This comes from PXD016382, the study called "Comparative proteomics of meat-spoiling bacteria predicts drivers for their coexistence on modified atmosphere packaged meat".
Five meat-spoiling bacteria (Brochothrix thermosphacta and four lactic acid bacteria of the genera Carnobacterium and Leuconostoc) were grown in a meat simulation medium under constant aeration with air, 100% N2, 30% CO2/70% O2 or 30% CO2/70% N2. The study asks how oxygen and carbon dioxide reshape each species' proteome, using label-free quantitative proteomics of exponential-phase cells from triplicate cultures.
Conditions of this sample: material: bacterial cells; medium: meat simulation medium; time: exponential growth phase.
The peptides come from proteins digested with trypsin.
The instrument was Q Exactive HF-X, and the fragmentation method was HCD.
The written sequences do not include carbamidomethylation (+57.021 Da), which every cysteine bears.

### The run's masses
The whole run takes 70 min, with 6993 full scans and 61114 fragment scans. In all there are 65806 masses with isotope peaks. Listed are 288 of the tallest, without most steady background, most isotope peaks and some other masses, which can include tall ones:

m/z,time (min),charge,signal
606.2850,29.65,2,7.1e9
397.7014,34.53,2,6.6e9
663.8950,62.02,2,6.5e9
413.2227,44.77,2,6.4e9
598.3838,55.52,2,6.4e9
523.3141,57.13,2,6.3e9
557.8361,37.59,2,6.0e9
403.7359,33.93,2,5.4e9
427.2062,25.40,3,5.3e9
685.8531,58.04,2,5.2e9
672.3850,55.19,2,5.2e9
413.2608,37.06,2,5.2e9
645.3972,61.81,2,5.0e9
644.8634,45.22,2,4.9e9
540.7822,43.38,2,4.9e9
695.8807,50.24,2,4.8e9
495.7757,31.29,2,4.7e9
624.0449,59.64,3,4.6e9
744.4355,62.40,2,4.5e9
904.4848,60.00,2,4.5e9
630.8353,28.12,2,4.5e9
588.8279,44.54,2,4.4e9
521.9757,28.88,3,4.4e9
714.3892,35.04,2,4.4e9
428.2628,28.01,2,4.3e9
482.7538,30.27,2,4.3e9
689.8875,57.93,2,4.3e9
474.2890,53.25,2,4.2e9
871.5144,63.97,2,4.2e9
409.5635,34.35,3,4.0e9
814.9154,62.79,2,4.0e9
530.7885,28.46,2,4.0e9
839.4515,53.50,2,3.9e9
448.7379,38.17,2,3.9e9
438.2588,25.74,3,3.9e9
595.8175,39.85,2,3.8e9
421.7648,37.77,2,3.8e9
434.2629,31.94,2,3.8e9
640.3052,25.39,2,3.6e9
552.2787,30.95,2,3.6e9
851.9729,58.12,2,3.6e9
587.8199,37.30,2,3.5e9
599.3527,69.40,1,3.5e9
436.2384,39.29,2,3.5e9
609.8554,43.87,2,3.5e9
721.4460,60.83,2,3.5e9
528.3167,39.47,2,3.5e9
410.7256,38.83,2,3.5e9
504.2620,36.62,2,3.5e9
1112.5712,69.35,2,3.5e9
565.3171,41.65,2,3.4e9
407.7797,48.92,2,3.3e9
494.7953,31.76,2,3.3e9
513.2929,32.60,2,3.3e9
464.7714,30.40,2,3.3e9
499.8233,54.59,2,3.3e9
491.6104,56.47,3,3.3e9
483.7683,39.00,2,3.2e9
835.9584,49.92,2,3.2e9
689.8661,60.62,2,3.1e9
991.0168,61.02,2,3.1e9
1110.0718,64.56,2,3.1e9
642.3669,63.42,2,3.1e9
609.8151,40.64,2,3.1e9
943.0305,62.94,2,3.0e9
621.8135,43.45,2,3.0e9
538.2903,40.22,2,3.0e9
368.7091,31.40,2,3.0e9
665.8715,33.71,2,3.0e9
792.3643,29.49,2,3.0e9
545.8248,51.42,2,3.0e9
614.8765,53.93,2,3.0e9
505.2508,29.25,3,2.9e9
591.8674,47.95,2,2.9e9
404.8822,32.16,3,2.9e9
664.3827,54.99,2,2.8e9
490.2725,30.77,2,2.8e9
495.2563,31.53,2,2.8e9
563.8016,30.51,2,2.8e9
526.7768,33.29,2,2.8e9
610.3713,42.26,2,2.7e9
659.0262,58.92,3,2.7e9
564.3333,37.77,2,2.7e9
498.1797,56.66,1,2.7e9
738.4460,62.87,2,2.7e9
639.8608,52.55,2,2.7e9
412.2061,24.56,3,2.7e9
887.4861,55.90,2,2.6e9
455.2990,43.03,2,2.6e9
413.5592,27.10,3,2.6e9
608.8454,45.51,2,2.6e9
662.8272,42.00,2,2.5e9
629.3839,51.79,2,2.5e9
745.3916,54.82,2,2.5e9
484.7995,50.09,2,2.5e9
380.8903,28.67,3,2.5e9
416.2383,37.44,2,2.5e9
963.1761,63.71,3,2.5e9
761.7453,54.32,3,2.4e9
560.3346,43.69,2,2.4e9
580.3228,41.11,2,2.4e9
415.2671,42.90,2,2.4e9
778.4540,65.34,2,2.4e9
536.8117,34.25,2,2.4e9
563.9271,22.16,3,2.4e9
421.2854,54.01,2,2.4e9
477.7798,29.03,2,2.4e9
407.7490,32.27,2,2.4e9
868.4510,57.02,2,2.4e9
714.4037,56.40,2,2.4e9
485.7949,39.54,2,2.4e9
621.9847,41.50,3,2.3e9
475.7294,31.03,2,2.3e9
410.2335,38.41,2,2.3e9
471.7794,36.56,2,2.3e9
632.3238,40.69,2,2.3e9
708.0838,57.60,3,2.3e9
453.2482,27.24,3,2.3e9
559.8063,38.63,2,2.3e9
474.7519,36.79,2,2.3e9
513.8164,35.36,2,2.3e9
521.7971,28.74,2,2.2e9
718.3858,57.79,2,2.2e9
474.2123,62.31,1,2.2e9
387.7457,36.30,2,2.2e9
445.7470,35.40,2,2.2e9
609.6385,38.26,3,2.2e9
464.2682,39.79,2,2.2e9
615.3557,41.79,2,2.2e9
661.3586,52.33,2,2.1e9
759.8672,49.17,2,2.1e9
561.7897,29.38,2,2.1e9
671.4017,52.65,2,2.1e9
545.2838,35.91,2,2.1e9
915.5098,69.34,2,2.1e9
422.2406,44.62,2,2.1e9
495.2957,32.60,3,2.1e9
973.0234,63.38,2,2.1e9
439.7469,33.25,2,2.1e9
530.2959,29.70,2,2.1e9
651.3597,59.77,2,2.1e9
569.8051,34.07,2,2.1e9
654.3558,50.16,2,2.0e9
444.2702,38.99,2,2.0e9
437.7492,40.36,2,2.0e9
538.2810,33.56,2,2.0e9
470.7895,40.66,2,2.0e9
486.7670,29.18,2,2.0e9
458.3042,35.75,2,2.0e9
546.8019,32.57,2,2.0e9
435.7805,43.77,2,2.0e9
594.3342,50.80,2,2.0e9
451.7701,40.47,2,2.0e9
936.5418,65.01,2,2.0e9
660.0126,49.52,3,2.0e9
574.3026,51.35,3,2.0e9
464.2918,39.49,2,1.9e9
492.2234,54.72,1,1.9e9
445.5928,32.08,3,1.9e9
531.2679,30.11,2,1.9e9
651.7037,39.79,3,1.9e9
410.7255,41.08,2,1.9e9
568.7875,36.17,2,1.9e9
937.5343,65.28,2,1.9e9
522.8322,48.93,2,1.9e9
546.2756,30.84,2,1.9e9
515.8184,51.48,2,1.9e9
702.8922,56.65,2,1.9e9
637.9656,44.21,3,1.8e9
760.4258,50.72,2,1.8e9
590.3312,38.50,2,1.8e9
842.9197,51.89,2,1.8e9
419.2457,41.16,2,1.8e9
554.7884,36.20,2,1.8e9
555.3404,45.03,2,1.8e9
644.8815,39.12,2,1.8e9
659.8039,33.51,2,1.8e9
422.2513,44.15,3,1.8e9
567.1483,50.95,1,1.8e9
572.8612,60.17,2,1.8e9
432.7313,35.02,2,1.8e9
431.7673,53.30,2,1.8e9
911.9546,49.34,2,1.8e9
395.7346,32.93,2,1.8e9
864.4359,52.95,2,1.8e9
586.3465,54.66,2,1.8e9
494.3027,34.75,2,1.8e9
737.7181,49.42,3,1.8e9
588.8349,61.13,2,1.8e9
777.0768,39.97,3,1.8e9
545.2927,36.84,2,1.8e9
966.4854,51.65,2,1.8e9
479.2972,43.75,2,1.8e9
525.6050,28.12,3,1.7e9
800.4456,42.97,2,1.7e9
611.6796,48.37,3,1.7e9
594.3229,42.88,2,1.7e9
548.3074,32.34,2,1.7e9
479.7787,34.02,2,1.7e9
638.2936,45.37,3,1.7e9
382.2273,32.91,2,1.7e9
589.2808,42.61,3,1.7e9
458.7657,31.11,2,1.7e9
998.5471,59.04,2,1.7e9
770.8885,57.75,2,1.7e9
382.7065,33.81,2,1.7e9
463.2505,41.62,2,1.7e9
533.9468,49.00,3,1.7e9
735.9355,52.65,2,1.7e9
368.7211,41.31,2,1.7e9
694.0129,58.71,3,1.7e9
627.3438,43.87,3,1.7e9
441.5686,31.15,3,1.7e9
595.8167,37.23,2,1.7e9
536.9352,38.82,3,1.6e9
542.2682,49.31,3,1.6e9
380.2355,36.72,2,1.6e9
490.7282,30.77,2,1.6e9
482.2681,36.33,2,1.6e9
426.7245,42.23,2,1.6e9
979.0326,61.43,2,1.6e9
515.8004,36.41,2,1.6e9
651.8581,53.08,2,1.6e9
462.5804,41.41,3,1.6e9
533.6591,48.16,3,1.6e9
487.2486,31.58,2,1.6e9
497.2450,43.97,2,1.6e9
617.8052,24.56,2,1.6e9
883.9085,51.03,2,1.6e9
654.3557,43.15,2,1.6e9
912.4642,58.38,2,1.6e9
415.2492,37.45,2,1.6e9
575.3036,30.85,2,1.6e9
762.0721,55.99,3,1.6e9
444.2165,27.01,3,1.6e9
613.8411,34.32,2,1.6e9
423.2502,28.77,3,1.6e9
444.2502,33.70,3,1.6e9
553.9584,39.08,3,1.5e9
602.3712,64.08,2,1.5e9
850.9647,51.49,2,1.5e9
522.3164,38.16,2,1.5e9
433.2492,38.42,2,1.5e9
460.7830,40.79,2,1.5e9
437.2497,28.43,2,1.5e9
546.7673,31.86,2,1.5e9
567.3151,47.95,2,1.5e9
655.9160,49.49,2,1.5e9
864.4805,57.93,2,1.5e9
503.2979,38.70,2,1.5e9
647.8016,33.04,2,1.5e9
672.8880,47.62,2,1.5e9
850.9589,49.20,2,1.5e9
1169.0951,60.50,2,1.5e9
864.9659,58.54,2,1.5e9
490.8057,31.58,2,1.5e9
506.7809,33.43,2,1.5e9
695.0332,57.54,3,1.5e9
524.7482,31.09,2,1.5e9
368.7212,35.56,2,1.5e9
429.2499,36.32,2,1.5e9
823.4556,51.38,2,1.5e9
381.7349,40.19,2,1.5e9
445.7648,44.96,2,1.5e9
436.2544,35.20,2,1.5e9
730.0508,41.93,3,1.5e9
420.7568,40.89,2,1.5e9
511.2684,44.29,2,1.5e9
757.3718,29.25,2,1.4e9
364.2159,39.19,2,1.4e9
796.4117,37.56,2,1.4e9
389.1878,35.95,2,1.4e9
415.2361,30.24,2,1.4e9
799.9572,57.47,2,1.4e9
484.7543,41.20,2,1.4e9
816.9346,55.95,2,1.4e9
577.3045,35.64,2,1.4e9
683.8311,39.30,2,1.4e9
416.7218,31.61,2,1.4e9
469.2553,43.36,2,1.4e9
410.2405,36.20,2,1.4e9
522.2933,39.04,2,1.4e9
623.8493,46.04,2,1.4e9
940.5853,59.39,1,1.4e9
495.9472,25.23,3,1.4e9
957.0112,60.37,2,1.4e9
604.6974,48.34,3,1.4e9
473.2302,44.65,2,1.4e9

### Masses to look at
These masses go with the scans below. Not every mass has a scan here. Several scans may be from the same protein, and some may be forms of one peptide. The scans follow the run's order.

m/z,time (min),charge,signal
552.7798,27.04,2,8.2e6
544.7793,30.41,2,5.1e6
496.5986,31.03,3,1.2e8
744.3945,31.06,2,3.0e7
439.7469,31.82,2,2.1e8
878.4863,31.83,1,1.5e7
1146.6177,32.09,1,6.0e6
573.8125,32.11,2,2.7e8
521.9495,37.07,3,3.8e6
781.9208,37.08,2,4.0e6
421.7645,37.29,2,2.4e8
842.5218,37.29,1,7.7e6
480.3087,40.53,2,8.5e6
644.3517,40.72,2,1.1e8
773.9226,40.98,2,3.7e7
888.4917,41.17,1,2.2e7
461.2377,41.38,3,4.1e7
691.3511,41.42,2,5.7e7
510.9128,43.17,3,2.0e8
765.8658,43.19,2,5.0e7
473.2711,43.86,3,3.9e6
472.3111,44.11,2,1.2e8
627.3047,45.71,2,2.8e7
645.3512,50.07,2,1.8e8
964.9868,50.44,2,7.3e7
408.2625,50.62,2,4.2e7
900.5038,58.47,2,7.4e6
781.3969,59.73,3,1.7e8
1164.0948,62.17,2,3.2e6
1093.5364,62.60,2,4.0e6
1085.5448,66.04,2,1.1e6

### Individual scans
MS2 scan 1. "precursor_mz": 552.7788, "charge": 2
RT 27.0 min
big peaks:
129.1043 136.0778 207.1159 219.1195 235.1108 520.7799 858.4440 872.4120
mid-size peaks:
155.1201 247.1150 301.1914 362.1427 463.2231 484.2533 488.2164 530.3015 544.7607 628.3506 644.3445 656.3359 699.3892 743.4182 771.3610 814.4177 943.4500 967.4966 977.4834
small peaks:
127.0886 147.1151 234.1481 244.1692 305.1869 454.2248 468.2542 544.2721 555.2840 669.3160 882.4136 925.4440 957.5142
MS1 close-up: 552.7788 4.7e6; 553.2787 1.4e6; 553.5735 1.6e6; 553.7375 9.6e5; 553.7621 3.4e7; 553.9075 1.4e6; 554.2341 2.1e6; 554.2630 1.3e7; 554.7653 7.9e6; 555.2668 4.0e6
Assignment: M[Oxidation]VDVNTQGPK, probability 99%
Fragment matches:
147.1151 → y1
244.1692 → y2
301.1914 → y3
530.3015 → y5
644.3445 → y6
743.4182 → y7
858.4440 → y8
957.5142 → y9
247.1150 → b2
362.1427 → b3
129.1043 → y1-H2O
219.1195 → a2
520.7799 → prec-CH4SO++
Further peaks fit a co-eluting peptide: YATDTSYASK/2 at m/z 553.76, with y2 234.1481, b2 235.1108, y3 305.1869, y4 468.2542, y5 555.2840, y6 656.3359, y7 771.3610, y8 872.4120, y9 943.4500

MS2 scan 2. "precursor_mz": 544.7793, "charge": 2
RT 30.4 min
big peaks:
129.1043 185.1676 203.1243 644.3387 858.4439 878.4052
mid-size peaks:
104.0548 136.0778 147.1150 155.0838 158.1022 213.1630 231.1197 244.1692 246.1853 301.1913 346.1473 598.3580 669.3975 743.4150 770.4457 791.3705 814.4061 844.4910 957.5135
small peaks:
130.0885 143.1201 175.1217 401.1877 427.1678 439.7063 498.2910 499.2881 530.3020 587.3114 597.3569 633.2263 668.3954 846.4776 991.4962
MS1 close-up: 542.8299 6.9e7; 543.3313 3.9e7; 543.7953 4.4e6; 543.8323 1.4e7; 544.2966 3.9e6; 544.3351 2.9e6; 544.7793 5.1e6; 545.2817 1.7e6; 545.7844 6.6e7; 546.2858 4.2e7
Relative to scan 1, the neutral mass is about 16.00 Da lighter. The peaks in common include scan 1's y1, y2, y3, y5, y7, y8 and y9. Moved by the same mass: scan 1's b2 to 231.1197, b3 to 346.1473.
Assignment: MVDVNTQGPK, probability 99%
Fragment matches:
147.1150 → y1
244.1692 → y2
301.1913 → y3
530.3020 → y5
743.4150 → y7
858.4439 → y8
957.5135 → y9
231.1197 → b2
346.1473 → b3
129.1043 → y1-H2O
130.0885 → y1-NH3
203.1243 → a2
155.0838 → int GP
104.0548 → immonium M

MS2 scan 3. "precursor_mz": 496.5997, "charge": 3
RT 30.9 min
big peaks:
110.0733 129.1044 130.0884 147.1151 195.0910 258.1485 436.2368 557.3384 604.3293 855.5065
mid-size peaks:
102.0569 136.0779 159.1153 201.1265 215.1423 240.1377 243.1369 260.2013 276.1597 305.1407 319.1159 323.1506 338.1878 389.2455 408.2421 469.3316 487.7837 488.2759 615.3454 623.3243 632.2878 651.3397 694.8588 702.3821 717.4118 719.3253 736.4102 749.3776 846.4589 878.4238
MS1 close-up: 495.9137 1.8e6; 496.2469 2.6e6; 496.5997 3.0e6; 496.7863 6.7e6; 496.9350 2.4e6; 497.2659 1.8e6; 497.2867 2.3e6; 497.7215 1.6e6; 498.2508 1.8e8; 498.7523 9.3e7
Assignment: VSDLENKSPEEIK, probability 99%
Fragment matches:
147.1151 → y1
260.2013 → y2
389.2455 → y3
615.3454 → y5
702.3821 → y6
651.3397 → y11++
694.8588 → y12++
129.1044 → y1-H2O
130.0884 → y1-NH3
159.1153 → a2
102.0569 → immonium E
Further peaks fit a co-eluting peptide: HGQIPALEK/2 at m/z 496.79, with b2 195.0910, y2 276.1597, b3 323.1506, b4 436.2368, y5 557.3384, b6 604.3293, b7 717.4118, b8 846.4589, y8 855.5065

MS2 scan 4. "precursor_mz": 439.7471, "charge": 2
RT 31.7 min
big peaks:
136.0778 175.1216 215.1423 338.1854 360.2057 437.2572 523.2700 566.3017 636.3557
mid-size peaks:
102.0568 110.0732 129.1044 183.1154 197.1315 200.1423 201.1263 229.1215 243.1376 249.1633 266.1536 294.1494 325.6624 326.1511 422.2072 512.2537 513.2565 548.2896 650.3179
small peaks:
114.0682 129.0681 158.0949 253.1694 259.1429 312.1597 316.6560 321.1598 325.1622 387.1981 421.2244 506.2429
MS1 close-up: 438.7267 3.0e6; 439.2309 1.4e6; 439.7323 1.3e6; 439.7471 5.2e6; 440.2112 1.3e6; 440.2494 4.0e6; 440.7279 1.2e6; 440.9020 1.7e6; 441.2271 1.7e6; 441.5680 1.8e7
Assignment: EIIYGQR, probability 95%
Fragment matches:
175.1216 → y1
360.2057 → y3
523.2700 → y4
636.3557 → y5
243.1376 → b2
158.0949 → y1-NH3
506.2429 → y4-NH3
102.0568 → a1
215.1423 → a2
136.0778 → immonium Y

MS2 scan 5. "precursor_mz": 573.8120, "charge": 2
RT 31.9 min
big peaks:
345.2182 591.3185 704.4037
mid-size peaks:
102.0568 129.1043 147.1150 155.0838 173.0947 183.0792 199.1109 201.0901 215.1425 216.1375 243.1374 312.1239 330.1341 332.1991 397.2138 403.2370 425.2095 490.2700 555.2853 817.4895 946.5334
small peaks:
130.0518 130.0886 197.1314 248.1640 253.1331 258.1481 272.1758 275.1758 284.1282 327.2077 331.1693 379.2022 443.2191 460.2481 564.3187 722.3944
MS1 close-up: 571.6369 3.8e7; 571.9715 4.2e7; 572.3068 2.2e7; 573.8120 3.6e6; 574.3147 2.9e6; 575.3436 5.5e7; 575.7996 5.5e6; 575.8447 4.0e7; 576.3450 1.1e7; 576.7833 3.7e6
Assignment: EAEIITSAGQK, probability 99%
Fragment matches:
147.1150 → y1
275.1758 → y2
332.1991 → y3
403.2370 → y4
490.2700 → y5
591.3185 → y6
704.4037 → y7
817.4895 → y8
946.5334 → y9
201.0901 → b2
330.1341 → b3
443.2191 → b4
129.1043 → y1-H2O
130.0886 → y1-NH3
258.1481 → y2-NH3
183.0792 → b2-H2O
312.1239 → b3-H2O
425.2095 → b4-H2O
102.0568 → a1
173.0947 → a2
197.1314 → int IT-H2O
215.1425 → int IT
243.1374 → int EI

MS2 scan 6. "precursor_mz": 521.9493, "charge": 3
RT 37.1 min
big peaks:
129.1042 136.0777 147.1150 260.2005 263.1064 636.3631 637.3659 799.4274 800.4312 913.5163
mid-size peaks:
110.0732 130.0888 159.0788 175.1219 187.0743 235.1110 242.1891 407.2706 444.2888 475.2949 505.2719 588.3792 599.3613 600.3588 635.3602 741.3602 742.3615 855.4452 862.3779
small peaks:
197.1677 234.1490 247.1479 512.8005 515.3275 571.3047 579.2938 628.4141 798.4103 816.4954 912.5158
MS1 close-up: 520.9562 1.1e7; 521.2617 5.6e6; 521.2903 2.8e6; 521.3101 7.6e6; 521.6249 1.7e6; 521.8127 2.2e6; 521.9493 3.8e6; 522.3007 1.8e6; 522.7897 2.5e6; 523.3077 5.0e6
Assignment: M[Oxidation]KVQDEDILIQSK isolated at M+1, probability 90%
Fragment matches:
147.1150 → y1
234.1490 → y2
475.2949 → y4
588.3792 → y5
816.4954 → y7
862.3779 → b7
129.1042 → y1-H2O
130.0888 → y1-NH3

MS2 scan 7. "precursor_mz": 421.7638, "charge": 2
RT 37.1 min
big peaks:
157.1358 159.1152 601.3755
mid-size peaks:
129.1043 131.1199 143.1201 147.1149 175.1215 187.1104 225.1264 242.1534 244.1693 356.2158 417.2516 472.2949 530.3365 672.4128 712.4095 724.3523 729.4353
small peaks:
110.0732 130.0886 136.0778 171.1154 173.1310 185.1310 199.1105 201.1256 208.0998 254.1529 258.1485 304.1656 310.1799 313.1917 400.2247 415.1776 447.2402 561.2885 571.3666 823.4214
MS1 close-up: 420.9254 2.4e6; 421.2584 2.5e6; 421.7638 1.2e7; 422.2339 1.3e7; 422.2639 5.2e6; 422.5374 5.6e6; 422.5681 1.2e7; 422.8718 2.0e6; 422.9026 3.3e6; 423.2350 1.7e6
Assignment: IQAILER, probability 99%
Fragment matches:
175.1215 → y1
304.1656 → y2
417.2516 → y3
530.3365 → y4
601.3755 → y5
729.4353 → y6
242.1534 → b2
313.1917 → b3
400.2247 → y3-NH3
712.4095 → y6-NH3
356.2158 → y6-H2O++
225.1264 → b2-NH3
Further peaks fit a co-eluting peptide: ALSVAVYNHYK/3 at m/z 422.23, with y1 147.1149, b2 185.1310, y2 310.1799, y3 447.2402, y4 561.2885, y5 724.3523, y6 823.4214

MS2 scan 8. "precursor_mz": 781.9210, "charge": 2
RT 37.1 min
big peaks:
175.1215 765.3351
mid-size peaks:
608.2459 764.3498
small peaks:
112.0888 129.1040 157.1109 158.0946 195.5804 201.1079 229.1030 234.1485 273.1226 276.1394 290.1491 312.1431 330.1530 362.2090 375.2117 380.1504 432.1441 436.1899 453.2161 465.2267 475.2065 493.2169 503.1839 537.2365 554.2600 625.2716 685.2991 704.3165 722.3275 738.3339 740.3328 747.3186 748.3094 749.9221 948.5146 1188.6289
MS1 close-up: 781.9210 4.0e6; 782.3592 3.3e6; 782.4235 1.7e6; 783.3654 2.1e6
Assignment: M[Oxidation]KVQDEDILIQSK, probability 90%
Fragment matches:
234.1485 → y2
362.2090 → y3
1188.6289 → y10
276.1394 → b2
375.2117 → b3
129.1040 → y1-H2O
749.9221 → prec-CH4SO++

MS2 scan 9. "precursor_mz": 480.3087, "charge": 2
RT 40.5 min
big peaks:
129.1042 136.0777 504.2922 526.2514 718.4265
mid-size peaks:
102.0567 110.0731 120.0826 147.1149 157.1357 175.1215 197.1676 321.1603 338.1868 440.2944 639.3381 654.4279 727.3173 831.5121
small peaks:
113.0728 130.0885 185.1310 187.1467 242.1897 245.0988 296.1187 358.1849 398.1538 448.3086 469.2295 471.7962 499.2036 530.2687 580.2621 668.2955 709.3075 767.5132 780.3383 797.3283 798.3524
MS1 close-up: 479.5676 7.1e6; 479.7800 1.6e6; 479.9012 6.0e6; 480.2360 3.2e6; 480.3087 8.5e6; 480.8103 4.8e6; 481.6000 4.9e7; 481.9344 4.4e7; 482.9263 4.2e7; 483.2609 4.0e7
Assignment: KITIPM[Oxidation]IK, probability 99%
Fragment matches:
147.1149 → y1
504.2922 → y4
718.4265 → y6
831.5121 → y7
242.1897 → b2
129.1042 → y1-H2O
130.0885 → y1-NH3
440.2944 → y4-CH4SO
654.4279 → y6-CH4SO
767.5132 → y7-CH4SO
448.3086 → prec-CH4SO++
471.7962 → prec-NH3++
358.1849 → int IPM[Oxidation]
Further peaks fit a co-eluting peptide: EMHTVEAIGMYR/3 at m/z 479.57, with y1 175.1215, y2 338.1868, b3 398.1538, y3 469.2295, b4 499.2036, y4 526.2514, y5 639.3381, b6 727.3173, b7 798.3524

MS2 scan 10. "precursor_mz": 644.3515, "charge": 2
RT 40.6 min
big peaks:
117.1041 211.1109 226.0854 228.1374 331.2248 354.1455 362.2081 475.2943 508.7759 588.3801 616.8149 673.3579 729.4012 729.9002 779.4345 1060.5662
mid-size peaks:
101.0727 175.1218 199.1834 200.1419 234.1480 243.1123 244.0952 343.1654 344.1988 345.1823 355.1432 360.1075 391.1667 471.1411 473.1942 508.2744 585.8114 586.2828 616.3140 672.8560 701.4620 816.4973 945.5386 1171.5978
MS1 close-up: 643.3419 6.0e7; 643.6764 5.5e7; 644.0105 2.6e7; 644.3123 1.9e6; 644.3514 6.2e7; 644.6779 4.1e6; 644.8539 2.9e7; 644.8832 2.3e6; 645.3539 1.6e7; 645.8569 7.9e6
Assignment: VQDEDILIQSK, probability 99%
Fragment matches:
234.1480 → y2
362.2081 → y3
475.2943 → y4
588.3801 → y5
701.4620 → y6
816.4973 → y7
945.5386 → y8
1060.5662 → y9
228.1374 → b2
343.1654 → b3
344.1988 → y3-H2O
345.1823 → y3-NH3
1171.5978 → y10-NH3
585.8114 → y10-H2O++
211.1109 → b2-NH3
200.1419 → a2
244.0952 → int QD
360.1075 → int DED
473.1942 → int DEDI
101.0727 → immonium Q

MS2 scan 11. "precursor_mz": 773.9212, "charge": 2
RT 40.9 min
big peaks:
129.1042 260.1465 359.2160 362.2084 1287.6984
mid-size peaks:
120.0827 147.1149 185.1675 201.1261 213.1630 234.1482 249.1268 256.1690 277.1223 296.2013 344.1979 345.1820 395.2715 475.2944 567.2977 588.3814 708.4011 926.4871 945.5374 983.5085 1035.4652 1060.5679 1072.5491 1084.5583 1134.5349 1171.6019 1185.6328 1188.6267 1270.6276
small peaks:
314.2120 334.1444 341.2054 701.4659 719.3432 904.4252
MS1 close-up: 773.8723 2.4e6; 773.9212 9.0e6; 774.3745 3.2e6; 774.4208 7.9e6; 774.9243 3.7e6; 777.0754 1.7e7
Relative to scan 8, this peptide measures about 16.00 Da lighter. Shared peaks include scan 8's y2, y3 and y10. Moved by the same mass: scan 8's b2 to 260.1465, b3 to 359.2160.
Assignment: MKVQDEDILIQSK, probability 99%
Fragment matches:
147.1149 → y1
234.1482 → y2
362.2084 → y3
475.2944 → y4
588.3814 → y5
701.4659 → y6
945.5374 → y8
1060.5679 → y9
1188.6267 → y10
1287.6984 → y11
708.4011 → y12++
260.1465 → b2
359.2160 → b3
1072.5491 → b9
1185.6328 → b10
129.1042 → y1-H2O
344.1979 → y3-H2O
345.1820 → y3-NH3
1171.6019 → y10-NH3
341.2054 → b3-H2O
Further peaks fit a co-eluting peptide: FEGETGPYVQYTR/2 at m/z 773.87, with b2 277.1223, b3 334.1444, y4 567.2977, y7 926.4871, y8 983.5085, y9 1084.5583, y11 1270.6276

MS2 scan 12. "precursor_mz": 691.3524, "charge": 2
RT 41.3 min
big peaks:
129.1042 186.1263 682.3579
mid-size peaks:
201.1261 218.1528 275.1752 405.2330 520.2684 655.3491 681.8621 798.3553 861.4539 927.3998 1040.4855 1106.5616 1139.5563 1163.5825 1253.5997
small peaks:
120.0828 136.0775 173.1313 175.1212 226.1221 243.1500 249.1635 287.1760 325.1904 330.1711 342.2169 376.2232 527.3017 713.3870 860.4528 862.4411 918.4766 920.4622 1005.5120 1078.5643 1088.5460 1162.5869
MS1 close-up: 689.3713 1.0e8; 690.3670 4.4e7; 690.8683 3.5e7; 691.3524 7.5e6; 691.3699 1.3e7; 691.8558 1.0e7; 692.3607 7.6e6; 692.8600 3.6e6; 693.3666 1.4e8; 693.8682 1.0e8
Assignment: KNVLEYDDVMR, probability 99%
Fragment matches:
175.1212 → y1
405.2330 → y3
798.3553 → y6
927.3998 → y7
1040.4855 → y8
1139.5563 → y9
1253.5997 → y10
243.1500 → b2
342.2169 → b3
862.4411 → b7
226.1221 → b2-NH3
325.1904 → b3-NH3
136.0775 → immonium Y

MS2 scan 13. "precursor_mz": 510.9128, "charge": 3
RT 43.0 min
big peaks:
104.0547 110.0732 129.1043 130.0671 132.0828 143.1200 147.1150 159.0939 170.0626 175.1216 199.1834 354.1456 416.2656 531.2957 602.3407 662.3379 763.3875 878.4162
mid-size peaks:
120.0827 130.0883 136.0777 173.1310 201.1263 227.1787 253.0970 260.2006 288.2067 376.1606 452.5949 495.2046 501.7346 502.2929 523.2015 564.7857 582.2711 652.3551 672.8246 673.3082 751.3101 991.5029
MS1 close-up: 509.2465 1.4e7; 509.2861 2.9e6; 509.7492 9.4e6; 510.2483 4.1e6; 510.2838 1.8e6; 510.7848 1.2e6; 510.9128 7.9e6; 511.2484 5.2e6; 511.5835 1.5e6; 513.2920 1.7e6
Assignment: WTDHIDTMDQLR, probability 99%
Fragment matches:
175.1216 → y1
288.2067 → y2
416.2656 → y3
531.2957 → y4
662.3379 → y5
763.3875 → y6
878.4162 → y7
991.5029 → y8
564.7857 → y9++
672.8246 → y11++
253.0970 → int DH
354.1456 → int TDH
104.0547 → immonium M
110.0732 → immonium H
159.0939 → immonium W

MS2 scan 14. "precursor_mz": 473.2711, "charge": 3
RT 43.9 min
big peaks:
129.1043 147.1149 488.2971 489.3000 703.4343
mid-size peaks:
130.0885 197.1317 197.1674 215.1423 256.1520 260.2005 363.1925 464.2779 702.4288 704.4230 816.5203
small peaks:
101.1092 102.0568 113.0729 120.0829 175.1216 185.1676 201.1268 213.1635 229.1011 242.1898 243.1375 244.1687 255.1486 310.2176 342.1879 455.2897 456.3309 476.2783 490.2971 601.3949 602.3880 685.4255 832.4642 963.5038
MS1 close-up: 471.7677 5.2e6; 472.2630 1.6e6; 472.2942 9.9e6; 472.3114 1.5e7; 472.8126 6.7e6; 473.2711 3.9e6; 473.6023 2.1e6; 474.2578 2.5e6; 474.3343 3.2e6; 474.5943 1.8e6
Assignment: LEVIMAEESLRK, probability 80%; IVKNTNNM[Oxidation]NILK, probability 10%
Fragment matches, taking the likeliest candidate:
147.1149 → y1
832.4642 → y7
963.5038 → y8
243.1375 → b2
455.2897 → b4
129.1043 → y1-H2O
130.0885 → y1-NH3
215.1423 → a2
101.1092 → immonium K
102.0568 → immonium E

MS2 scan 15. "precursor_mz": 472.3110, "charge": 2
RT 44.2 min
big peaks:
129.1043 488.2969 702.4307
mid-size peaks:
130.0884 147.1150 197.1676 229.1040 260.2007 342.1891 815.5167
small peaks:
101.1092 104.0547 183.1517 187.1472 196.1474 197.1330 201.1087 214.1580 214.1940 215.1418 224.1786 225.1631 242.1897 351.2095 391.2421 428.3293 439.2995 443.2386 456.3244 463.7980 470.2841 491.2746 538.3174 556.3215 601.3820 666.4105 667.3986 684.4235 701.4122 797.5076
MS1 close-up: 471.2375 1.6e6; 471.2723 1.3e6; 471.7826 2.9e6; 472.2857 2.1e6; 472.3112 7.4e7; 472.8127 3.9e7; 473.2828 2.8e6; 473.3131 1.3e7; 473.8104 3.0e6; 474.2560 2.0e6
Compared with scan 9, this peptide measures about 16.00 Da lighter. Shared peaks include that scan's b2 and y1. Moved by the same mass: scan 9's y4 to 488.2969, y6 to 702.4307, y7 to 815.5167.
Assignment: KITIPMIK, probability 99%
Fragment matches:
147.1150 → y1
260.2007 → y2
391.2421 → y3
488.2969 → y4
601.3820 → y5
702.4307 → y6
815.5167 → y7
242.1897 → b2
456.3244 → b4
684.4235 → b6
797.5076 → b7
129.1043 → y1-H2O
130.0884 → y1-NH3
470.2841 → y4-H2O
224.1786 → b2-H2O
225.1631 → b2-NH3
439.2995 → b4-NH3
666.4105 → b6-H2O
667.3986 → b6-NH3
101.1092 → a1
214.1940 → a2
428.3293 → a4
463.7980 → prec-NH3++
187.1472 → int IT-CO
197.1330 → int IT-H2O
201.1087 → int PM-CO
215.1418 → int IT
229.1040 → int PM
342.1891 → int IPM
443.2386 → int TIPM
104.0547 → immonium M

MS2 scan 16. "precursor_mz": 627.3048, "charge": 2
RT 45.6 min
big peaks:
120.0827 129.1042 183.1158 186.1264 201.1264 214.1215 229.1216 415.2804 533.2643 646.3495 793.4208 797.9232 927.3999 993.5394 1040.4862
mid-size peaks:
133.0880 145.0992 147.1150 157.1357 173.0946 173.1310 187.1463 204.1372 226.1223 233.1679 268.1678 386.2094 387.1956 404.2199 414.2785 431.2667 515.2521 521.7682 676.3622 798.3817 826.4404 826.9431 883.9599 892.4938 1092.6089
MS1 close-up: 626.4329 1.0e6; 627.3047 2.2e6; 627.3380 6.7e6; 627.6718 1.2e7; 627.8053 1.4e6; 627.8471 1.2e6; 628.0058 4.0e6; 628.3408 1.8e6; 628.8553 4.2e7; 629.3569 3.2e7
Against scan 12, this peptide measures about 128.10 Da lighter. Recurring here: that scan's y7 and y8. Moved by the same mass: that scan's b3 to 214.1215 (b2 here).
Assignment: NVLEYDDVMR, probability 60%
Fragment matches:
927.3999 → y7
1040.4862 → y8
214.1215 → b2
186.1264 → a2

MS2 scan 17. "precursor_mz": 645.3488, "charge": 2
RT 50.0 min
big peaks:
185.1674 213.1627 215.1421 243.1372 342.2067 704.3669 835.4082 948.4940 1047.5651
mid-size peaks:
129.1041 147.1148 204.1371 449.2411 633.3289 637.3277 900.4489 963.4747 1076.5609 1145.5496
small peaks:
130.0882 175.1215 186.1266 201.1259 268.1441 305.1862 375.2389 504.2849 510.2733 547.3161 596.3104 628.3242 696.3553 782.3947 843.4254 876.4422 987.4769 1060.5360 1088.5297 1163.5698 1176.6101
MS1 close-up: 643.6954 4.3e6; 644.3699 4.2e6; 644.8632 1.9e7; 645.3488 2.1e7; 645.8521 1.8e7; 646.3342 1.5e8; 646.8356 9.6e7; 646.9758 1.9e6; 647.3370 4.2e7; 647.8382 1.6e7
Assignment: LEVIMAEESLR, probability 99%
Fragment matches:
175.1215 → y1
375.2389 → y3
504.2849 → y4
633.3289 → y5
704.3669 → y6
835.4082 → y7
948.4940 → y8
1047.5651 → y9
1176.6101 → y10
243.1372 → b2
342.2067 → b3
215.1421 → a2
201.1259 → int SL
Further peaks fit a co-eluting peptide: LVISDDVAETVK/2 at m/z 644.86, with y1 147.1148, b2 213.1627, y5 547.3161, y8 876.4422, y9 963.4747, y10 1076.5609

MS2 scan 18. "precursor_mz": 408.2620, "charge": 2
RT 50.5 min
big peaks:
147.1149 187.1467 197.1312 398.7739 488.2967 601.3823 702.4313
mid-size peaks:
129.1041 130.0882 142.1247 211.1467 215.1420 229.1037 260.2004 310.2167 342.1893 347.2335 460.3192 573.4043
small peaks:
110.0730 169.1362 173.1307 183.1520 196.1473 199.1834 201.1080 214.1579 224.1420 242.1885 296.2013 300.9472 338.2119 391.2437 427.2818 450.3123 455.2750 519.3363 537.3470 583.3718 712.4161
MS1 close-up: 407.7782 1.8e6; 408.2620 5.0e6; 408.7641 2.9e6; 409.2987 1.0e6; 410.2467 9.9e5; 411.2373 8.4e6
Compared with scan 15, the neutral mass is about 128.10 Da lighter. Recurring here: scan 15's y1, y2, y3, y4, y5 and y6.
Assignment: ITIPMIK, probability 98%
Fragment matches:
147.1149 → y1
260.2004 → y2
391.2437 → y3
488.2967 → y4
601.3823 → y5
702.4313 → y6
215.1420 → b2
129.1041 → y1-H2O
130.0882 → y1-NH3
242.1885 → y2-H2O
197.1312 → b2-H2O
310.2167 → b3-H2O
187.1467 → a2
183.1520 → int IP-CO
201.1080 → int PM-CO
211.1467 → int IP
229.1037 → int PM
342.1893 → int IPM
455.2750 → int IPMI

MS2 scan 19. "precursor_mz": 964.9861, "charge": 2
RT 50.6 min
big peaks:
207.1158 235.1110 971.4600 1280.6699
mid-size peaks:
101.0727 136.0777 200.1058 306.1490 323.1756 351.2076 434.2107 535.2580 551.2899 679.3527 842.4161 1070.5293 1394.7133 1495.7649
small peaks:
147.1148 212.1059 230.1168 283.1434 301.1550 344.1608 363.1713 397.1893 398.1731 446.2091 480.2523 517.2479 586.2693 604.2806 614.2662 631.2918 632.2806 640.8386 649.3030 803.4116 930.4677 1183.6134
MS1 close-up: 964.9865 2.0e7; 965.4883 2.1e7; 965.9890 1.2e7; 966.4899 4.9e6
Assignment: AYAQTNPLVEYQAEGFK, probability 99%
Fragment matches:
147.1148 → y1
351.2076 → y3
480.2523 → y4
551.2899 → y5
679.3527 → y6
842.4161 → y7
971.4600 → y8
1070.5293 → y9
1183.6134 → y10
1280.6699 → y11
640.8386 → y11++
1394.7133 → y12
1495.7649 → y13
235.1110 → b2
306.1490 → b3
434.2107 → b4
535.2580 → b5
649.3030 → b6
803.4116 → y14-H2O++
517.2479 → b5-H2O
631.2918 → b6-H2O
632.2806 → b6-NH3
207.1158 → a2
200.1058 → int AQ
212.1059 → int NP
230.1168 → int QT
283.1434 → int AQT-H2O
301.1550 → int AQT
344.1608 → int QTN
363.1713 → int YAQ
101.0727 → immonium Q
136.0777 → immonium Y

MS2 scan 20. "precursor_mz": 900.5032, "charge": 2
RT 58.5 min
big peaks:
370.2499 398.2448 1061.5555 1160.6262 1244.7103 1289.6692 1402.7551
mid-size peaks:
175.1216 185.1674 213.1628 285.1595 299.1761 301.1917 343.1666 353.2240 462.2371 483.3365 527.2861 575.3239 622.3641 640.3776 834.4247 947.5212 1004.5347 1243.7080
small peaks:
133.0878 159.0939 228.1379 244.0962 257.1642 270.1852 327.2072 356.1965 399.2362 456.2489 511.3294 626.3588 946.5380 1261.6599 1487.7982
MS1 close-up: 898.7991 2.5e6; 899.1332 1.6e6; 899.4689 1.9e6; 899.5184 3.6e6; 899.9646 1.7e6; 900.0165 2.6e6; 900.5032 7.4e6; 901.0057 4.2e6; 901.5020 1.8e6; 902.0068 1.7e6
Assignment: LGAGVLEVGGLCVIGTER, probability 99%
Fragment matches:
175.1216 → y1
462.2371 → y4
575.3239 → y5
834.4247 → y7
1004.5347 → y9
1061.5555 → y10
1160.6262 → y11
1289.6692 → y12
1402.7551 → y13
299.1761 → b4
398.2448 → b5
511.3294 → b6
640.3776 → b7
622.3641 → b7-H2O
370.2499 → a5
483.3365 → a6
185.1674 → int VL-CO
213.1628 → int VL
228.1379 → int AGV
270.1852 → int GVL
285.1595 → int GAGV
327.2072 → int VGGL
343.1666 → int EVGG

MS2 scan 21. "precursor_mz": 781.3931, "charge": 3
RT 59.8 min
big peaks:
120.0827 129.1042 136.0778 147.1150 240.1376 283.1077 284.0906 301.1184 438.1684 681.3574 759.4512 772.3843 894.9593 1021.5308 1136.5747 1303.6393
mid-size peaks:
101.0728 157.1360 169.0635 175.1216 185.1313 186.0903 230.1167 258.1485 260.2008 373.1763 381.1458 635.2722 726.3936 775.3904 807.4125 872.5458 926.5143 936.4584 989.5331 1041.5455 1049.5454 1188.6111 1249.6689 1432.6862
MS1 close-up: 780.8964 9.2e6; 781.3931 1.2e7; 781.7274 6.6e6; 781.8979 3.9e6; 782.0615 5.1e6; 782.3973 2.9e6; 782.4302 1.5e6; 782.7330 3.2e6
Assignment: QGDPGVTQFYLSLEDELM[Oxidation]KR, probability 90%
Fragment matches:
175.1216 → y1
807.4125 → y6
936.4584 → y7
1049.5454 → y8
1136.5747 → y9
1249.6689 → y10
894.9593 → y14++
1021.5308 → y17++
681.3574 → y17+++
186.0903 → b2
301.1184 → b3
989.5331 → y17-CH4SO++
169.0635 → b2-NH3
283.1077 → b3-H2O
284.0906 → b3-NH3
381.1458 → b4-NH3
438.1684 → b5-NH3
101.0728 → a1
775.3904 → prec-H2O+++
230.1167 → int TQ
120.0827 → immonium F
136.0778 → immonium Y
Further peaks fit a co-eluting peptide: KEDFDSLMTSFLK/2 at m/z 780.90, with y1 147.1150, b2 258.1485, y2 260.2008, b3 373.1763, b5 635.2722, y6 726.3936, y8 926.5143, y9 1041.5455, y10 1188.6111, y11 1303.6393, y12 1432.6862

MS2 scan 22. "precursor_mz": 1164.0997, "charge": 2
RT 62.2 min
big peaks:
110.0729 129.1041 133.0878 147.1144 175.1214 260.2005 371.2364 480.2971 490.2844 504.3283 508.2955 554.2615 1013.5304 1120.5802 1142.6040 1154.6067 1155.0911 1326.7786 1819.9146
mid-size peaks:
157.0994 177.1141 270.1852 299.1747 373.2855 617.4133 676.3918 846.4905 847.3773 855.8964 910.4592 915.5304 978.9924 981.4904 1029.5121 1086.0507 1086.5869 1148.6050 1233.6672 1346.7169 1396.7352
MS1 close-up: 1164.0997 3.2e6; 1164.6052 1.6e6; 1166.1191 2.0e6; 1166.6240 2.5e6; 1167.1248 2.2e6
Assignment: QGDPGVTQFYLSLEDELMKR isolated at M+1, probability 90%
Fragment matches:
175.1214 → y1
676.3918 → y5
1120.5802 → y9
1233.6672 → y10
1396.7352 → y11
1013.5304 → y17++
554.2615 → b6

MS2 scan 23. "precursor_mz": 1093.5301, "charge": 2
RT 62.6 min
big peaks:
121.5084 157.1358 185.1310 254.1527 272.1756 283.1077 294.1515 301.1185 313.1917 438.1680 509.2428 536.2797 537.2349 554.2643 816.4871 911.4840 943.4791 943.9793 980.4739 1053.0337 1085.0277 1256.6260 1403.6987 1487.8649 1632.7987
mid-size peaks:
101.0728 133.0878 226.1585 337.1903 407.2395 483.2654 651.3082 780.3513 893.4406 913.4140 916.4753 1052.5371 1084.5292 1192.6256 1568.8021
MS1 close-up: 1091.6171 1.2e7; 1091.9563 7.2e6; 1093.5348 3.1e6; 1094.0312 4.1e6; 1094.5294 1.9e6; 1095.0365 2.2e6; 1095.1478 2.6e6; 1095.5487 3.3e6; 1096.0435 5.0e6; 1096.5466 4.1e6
Compared with scan 21, the neutral mass is about 156.11 Da lighter. Recurring here: scan 21's b3. Shifted by that mass, divided by the ion's charge: that scan's y6 to 651.3082 (y5 here), y7 to 780.3513 (y6 here), y8 to 893.4406 (y7 here), y9 to 980.4739 (y8 here), y17++ to 943.4791 (y16++ here).
Assignment: QGDPGVTQFYLSLEDELM[Oxidation]K, probability 90%
Fragment matches:
294.1515 → y2
407.2395 → y3
536.2797 → y4
651.3082 → y5
780.3513 → y6
893.4406 → y7
980.4739 → y8
1256.6260 → y10
1403.6987 → y11
1632.7987 → y13
943.4791 → y16++
301.1185 → b3
554.2643 → b6
916.4753 → y8-CH4SO
1192.6256 → y10-CH4SO
1568.8021 → y13-CH4SO
911.4840 → y16-CH4SO++
283.1077 → b3-H2O
438.1680 → b5-NH3
537.2349 → b6-NH3
913.4140 → b9-NH3
101.0728 → a1
1084.5292 → prec-H2O++
1085.0277 → prec-NH3++
254.1527 → int PGV
483.2654 → int PGVTQ
943.9793 → y16++ M+1

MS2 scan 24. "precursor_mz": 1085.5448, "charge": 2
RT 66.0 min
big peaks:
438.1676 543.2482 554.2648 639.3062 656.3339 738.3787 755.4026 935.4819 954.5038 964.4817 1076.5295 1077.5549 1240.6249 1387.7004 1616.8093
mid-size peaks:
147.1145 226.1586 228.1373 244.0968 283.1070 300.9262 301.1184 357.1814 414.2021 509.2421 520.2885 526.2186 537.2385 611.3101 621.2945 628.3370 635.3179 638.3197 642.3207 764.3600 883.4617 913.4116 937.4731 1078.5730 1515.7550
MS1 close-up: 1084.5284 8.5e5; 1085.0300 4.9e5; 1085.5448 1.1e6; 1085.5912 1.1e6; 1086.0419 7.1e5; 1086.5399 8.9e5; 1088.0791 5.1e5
Relative to scan 23, this peptide measures about 15.97 Da lighter. Shared peaks include that scan's b3 and b6. Shifted by that mass, divided by the ion's charge: that scan's y8 to 964.4817, y11 to 1387.7004, y13 to 1616.8093, y16++ to 935.4819.
Assignment: QGDPGVTQFYLSLEDELMK, probability 90%
Fragment matches:
147.1145 → y1
520.2885 → y4
635.3179 → y5
764.3600 → y6
964.4817 → y8
1077.5549 → y9
1240.6249 → y10
1387.7004 → y11
1515.7550 → y12
1616.8093 → y13
935.4819 → y16++
301.1184 → b3
554.2648 → b6
283.1070 → b3-H2O
438.1676 → b5-NH3
537.2385 → b6-NH3
913.4116 → b9-NH3
1076.5295 → prec-H2O++

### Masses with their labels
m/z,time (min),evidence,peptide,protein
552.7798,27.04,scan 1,M[Oxidation]VDVNTQGPK,secA
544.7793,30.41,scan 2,MVDVNTQGPK,secA
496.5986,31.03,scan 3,VSDLENKSPEEIK,secA
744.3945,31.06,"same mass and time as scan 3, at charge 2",VSDLENKSPEEIK,secA
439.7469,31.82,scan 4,EIIYGQR,secA
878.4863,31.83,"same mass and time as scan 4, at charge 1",EIIYGQR,secA
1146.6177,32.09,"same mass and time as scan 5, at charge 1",EAEIITSAGQK,secA
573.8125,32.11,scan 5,EAEIITSAGQK,secA
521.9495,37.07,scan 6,M[Oxidation]KVQDEDILIQSK isolated at M+1,secA
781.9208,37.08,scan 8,M[Oxidation]KVQDEDILIQSK,secA
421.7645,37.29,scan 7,IQAILER,secA
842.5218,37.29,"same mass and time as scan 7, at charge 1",IQAILER,secA
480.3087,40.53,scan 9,KITIPM[Oxidation]IK,secA
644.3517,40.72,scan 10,VQDEDILIQSK,secA
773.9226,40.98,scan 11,MKVQDEDILIQSK,secA
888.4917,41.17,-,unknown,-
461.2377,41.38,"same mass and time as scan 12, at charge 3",KNVLEYDDVMR,secA
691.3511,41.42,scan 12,KNVLEYDDVMR,secA
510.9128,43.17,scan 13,WTDHIDTMDQLR,secA
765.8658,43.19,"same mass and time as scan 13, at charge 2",WTDHIDTMDQLR,secA
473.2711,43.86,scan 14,LEVIMAEESLRK (uncertain),"secA, if the peptide is right"
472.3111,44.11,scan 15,KITIPMIK,secA
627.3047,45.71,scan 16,NVLEYDDVMR (uncertain),"secA, if the peptide is right"
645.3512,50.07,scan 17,LEVIMAEESLR,secA
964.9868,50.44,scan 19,AYAQTNPLVEYQAEGFK,secA
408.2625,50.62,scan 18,ITIPMIK,secA
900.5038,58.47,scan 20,LGAGVLEVGGLCVIGTER,secA
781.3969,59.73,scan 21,QGDPGVTQFYLSLEDELM[Oxidation]KR,secA
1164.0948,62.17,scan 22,QGDPGVTQFYLSLEDELMKR isolated at M+1,secA
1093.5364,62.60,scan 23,QGDPGVTQFYLSLEDELM[Oxidation]K,secA
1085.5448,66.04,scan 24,QGDPGVTQFYLSLEDELMK,secA

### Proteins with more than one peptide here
- Scans 1, 2, 3, 4, 5, 6, 7, 8, 9, 10, 11, 12, 13, 15, 17, 18, 19, 20, 21, 22, 23 and 24: 16 peptides of Protein translocase subunit SecA (secA, A0A2R7ZY25). These scans cover residues 467-477, 495-512, 529-548, 554-573, 595-605, 609-634, 640-649, 673-685, 725-736 and 743-759 of its 842 residues. Scans 14 and 16 may belong here too.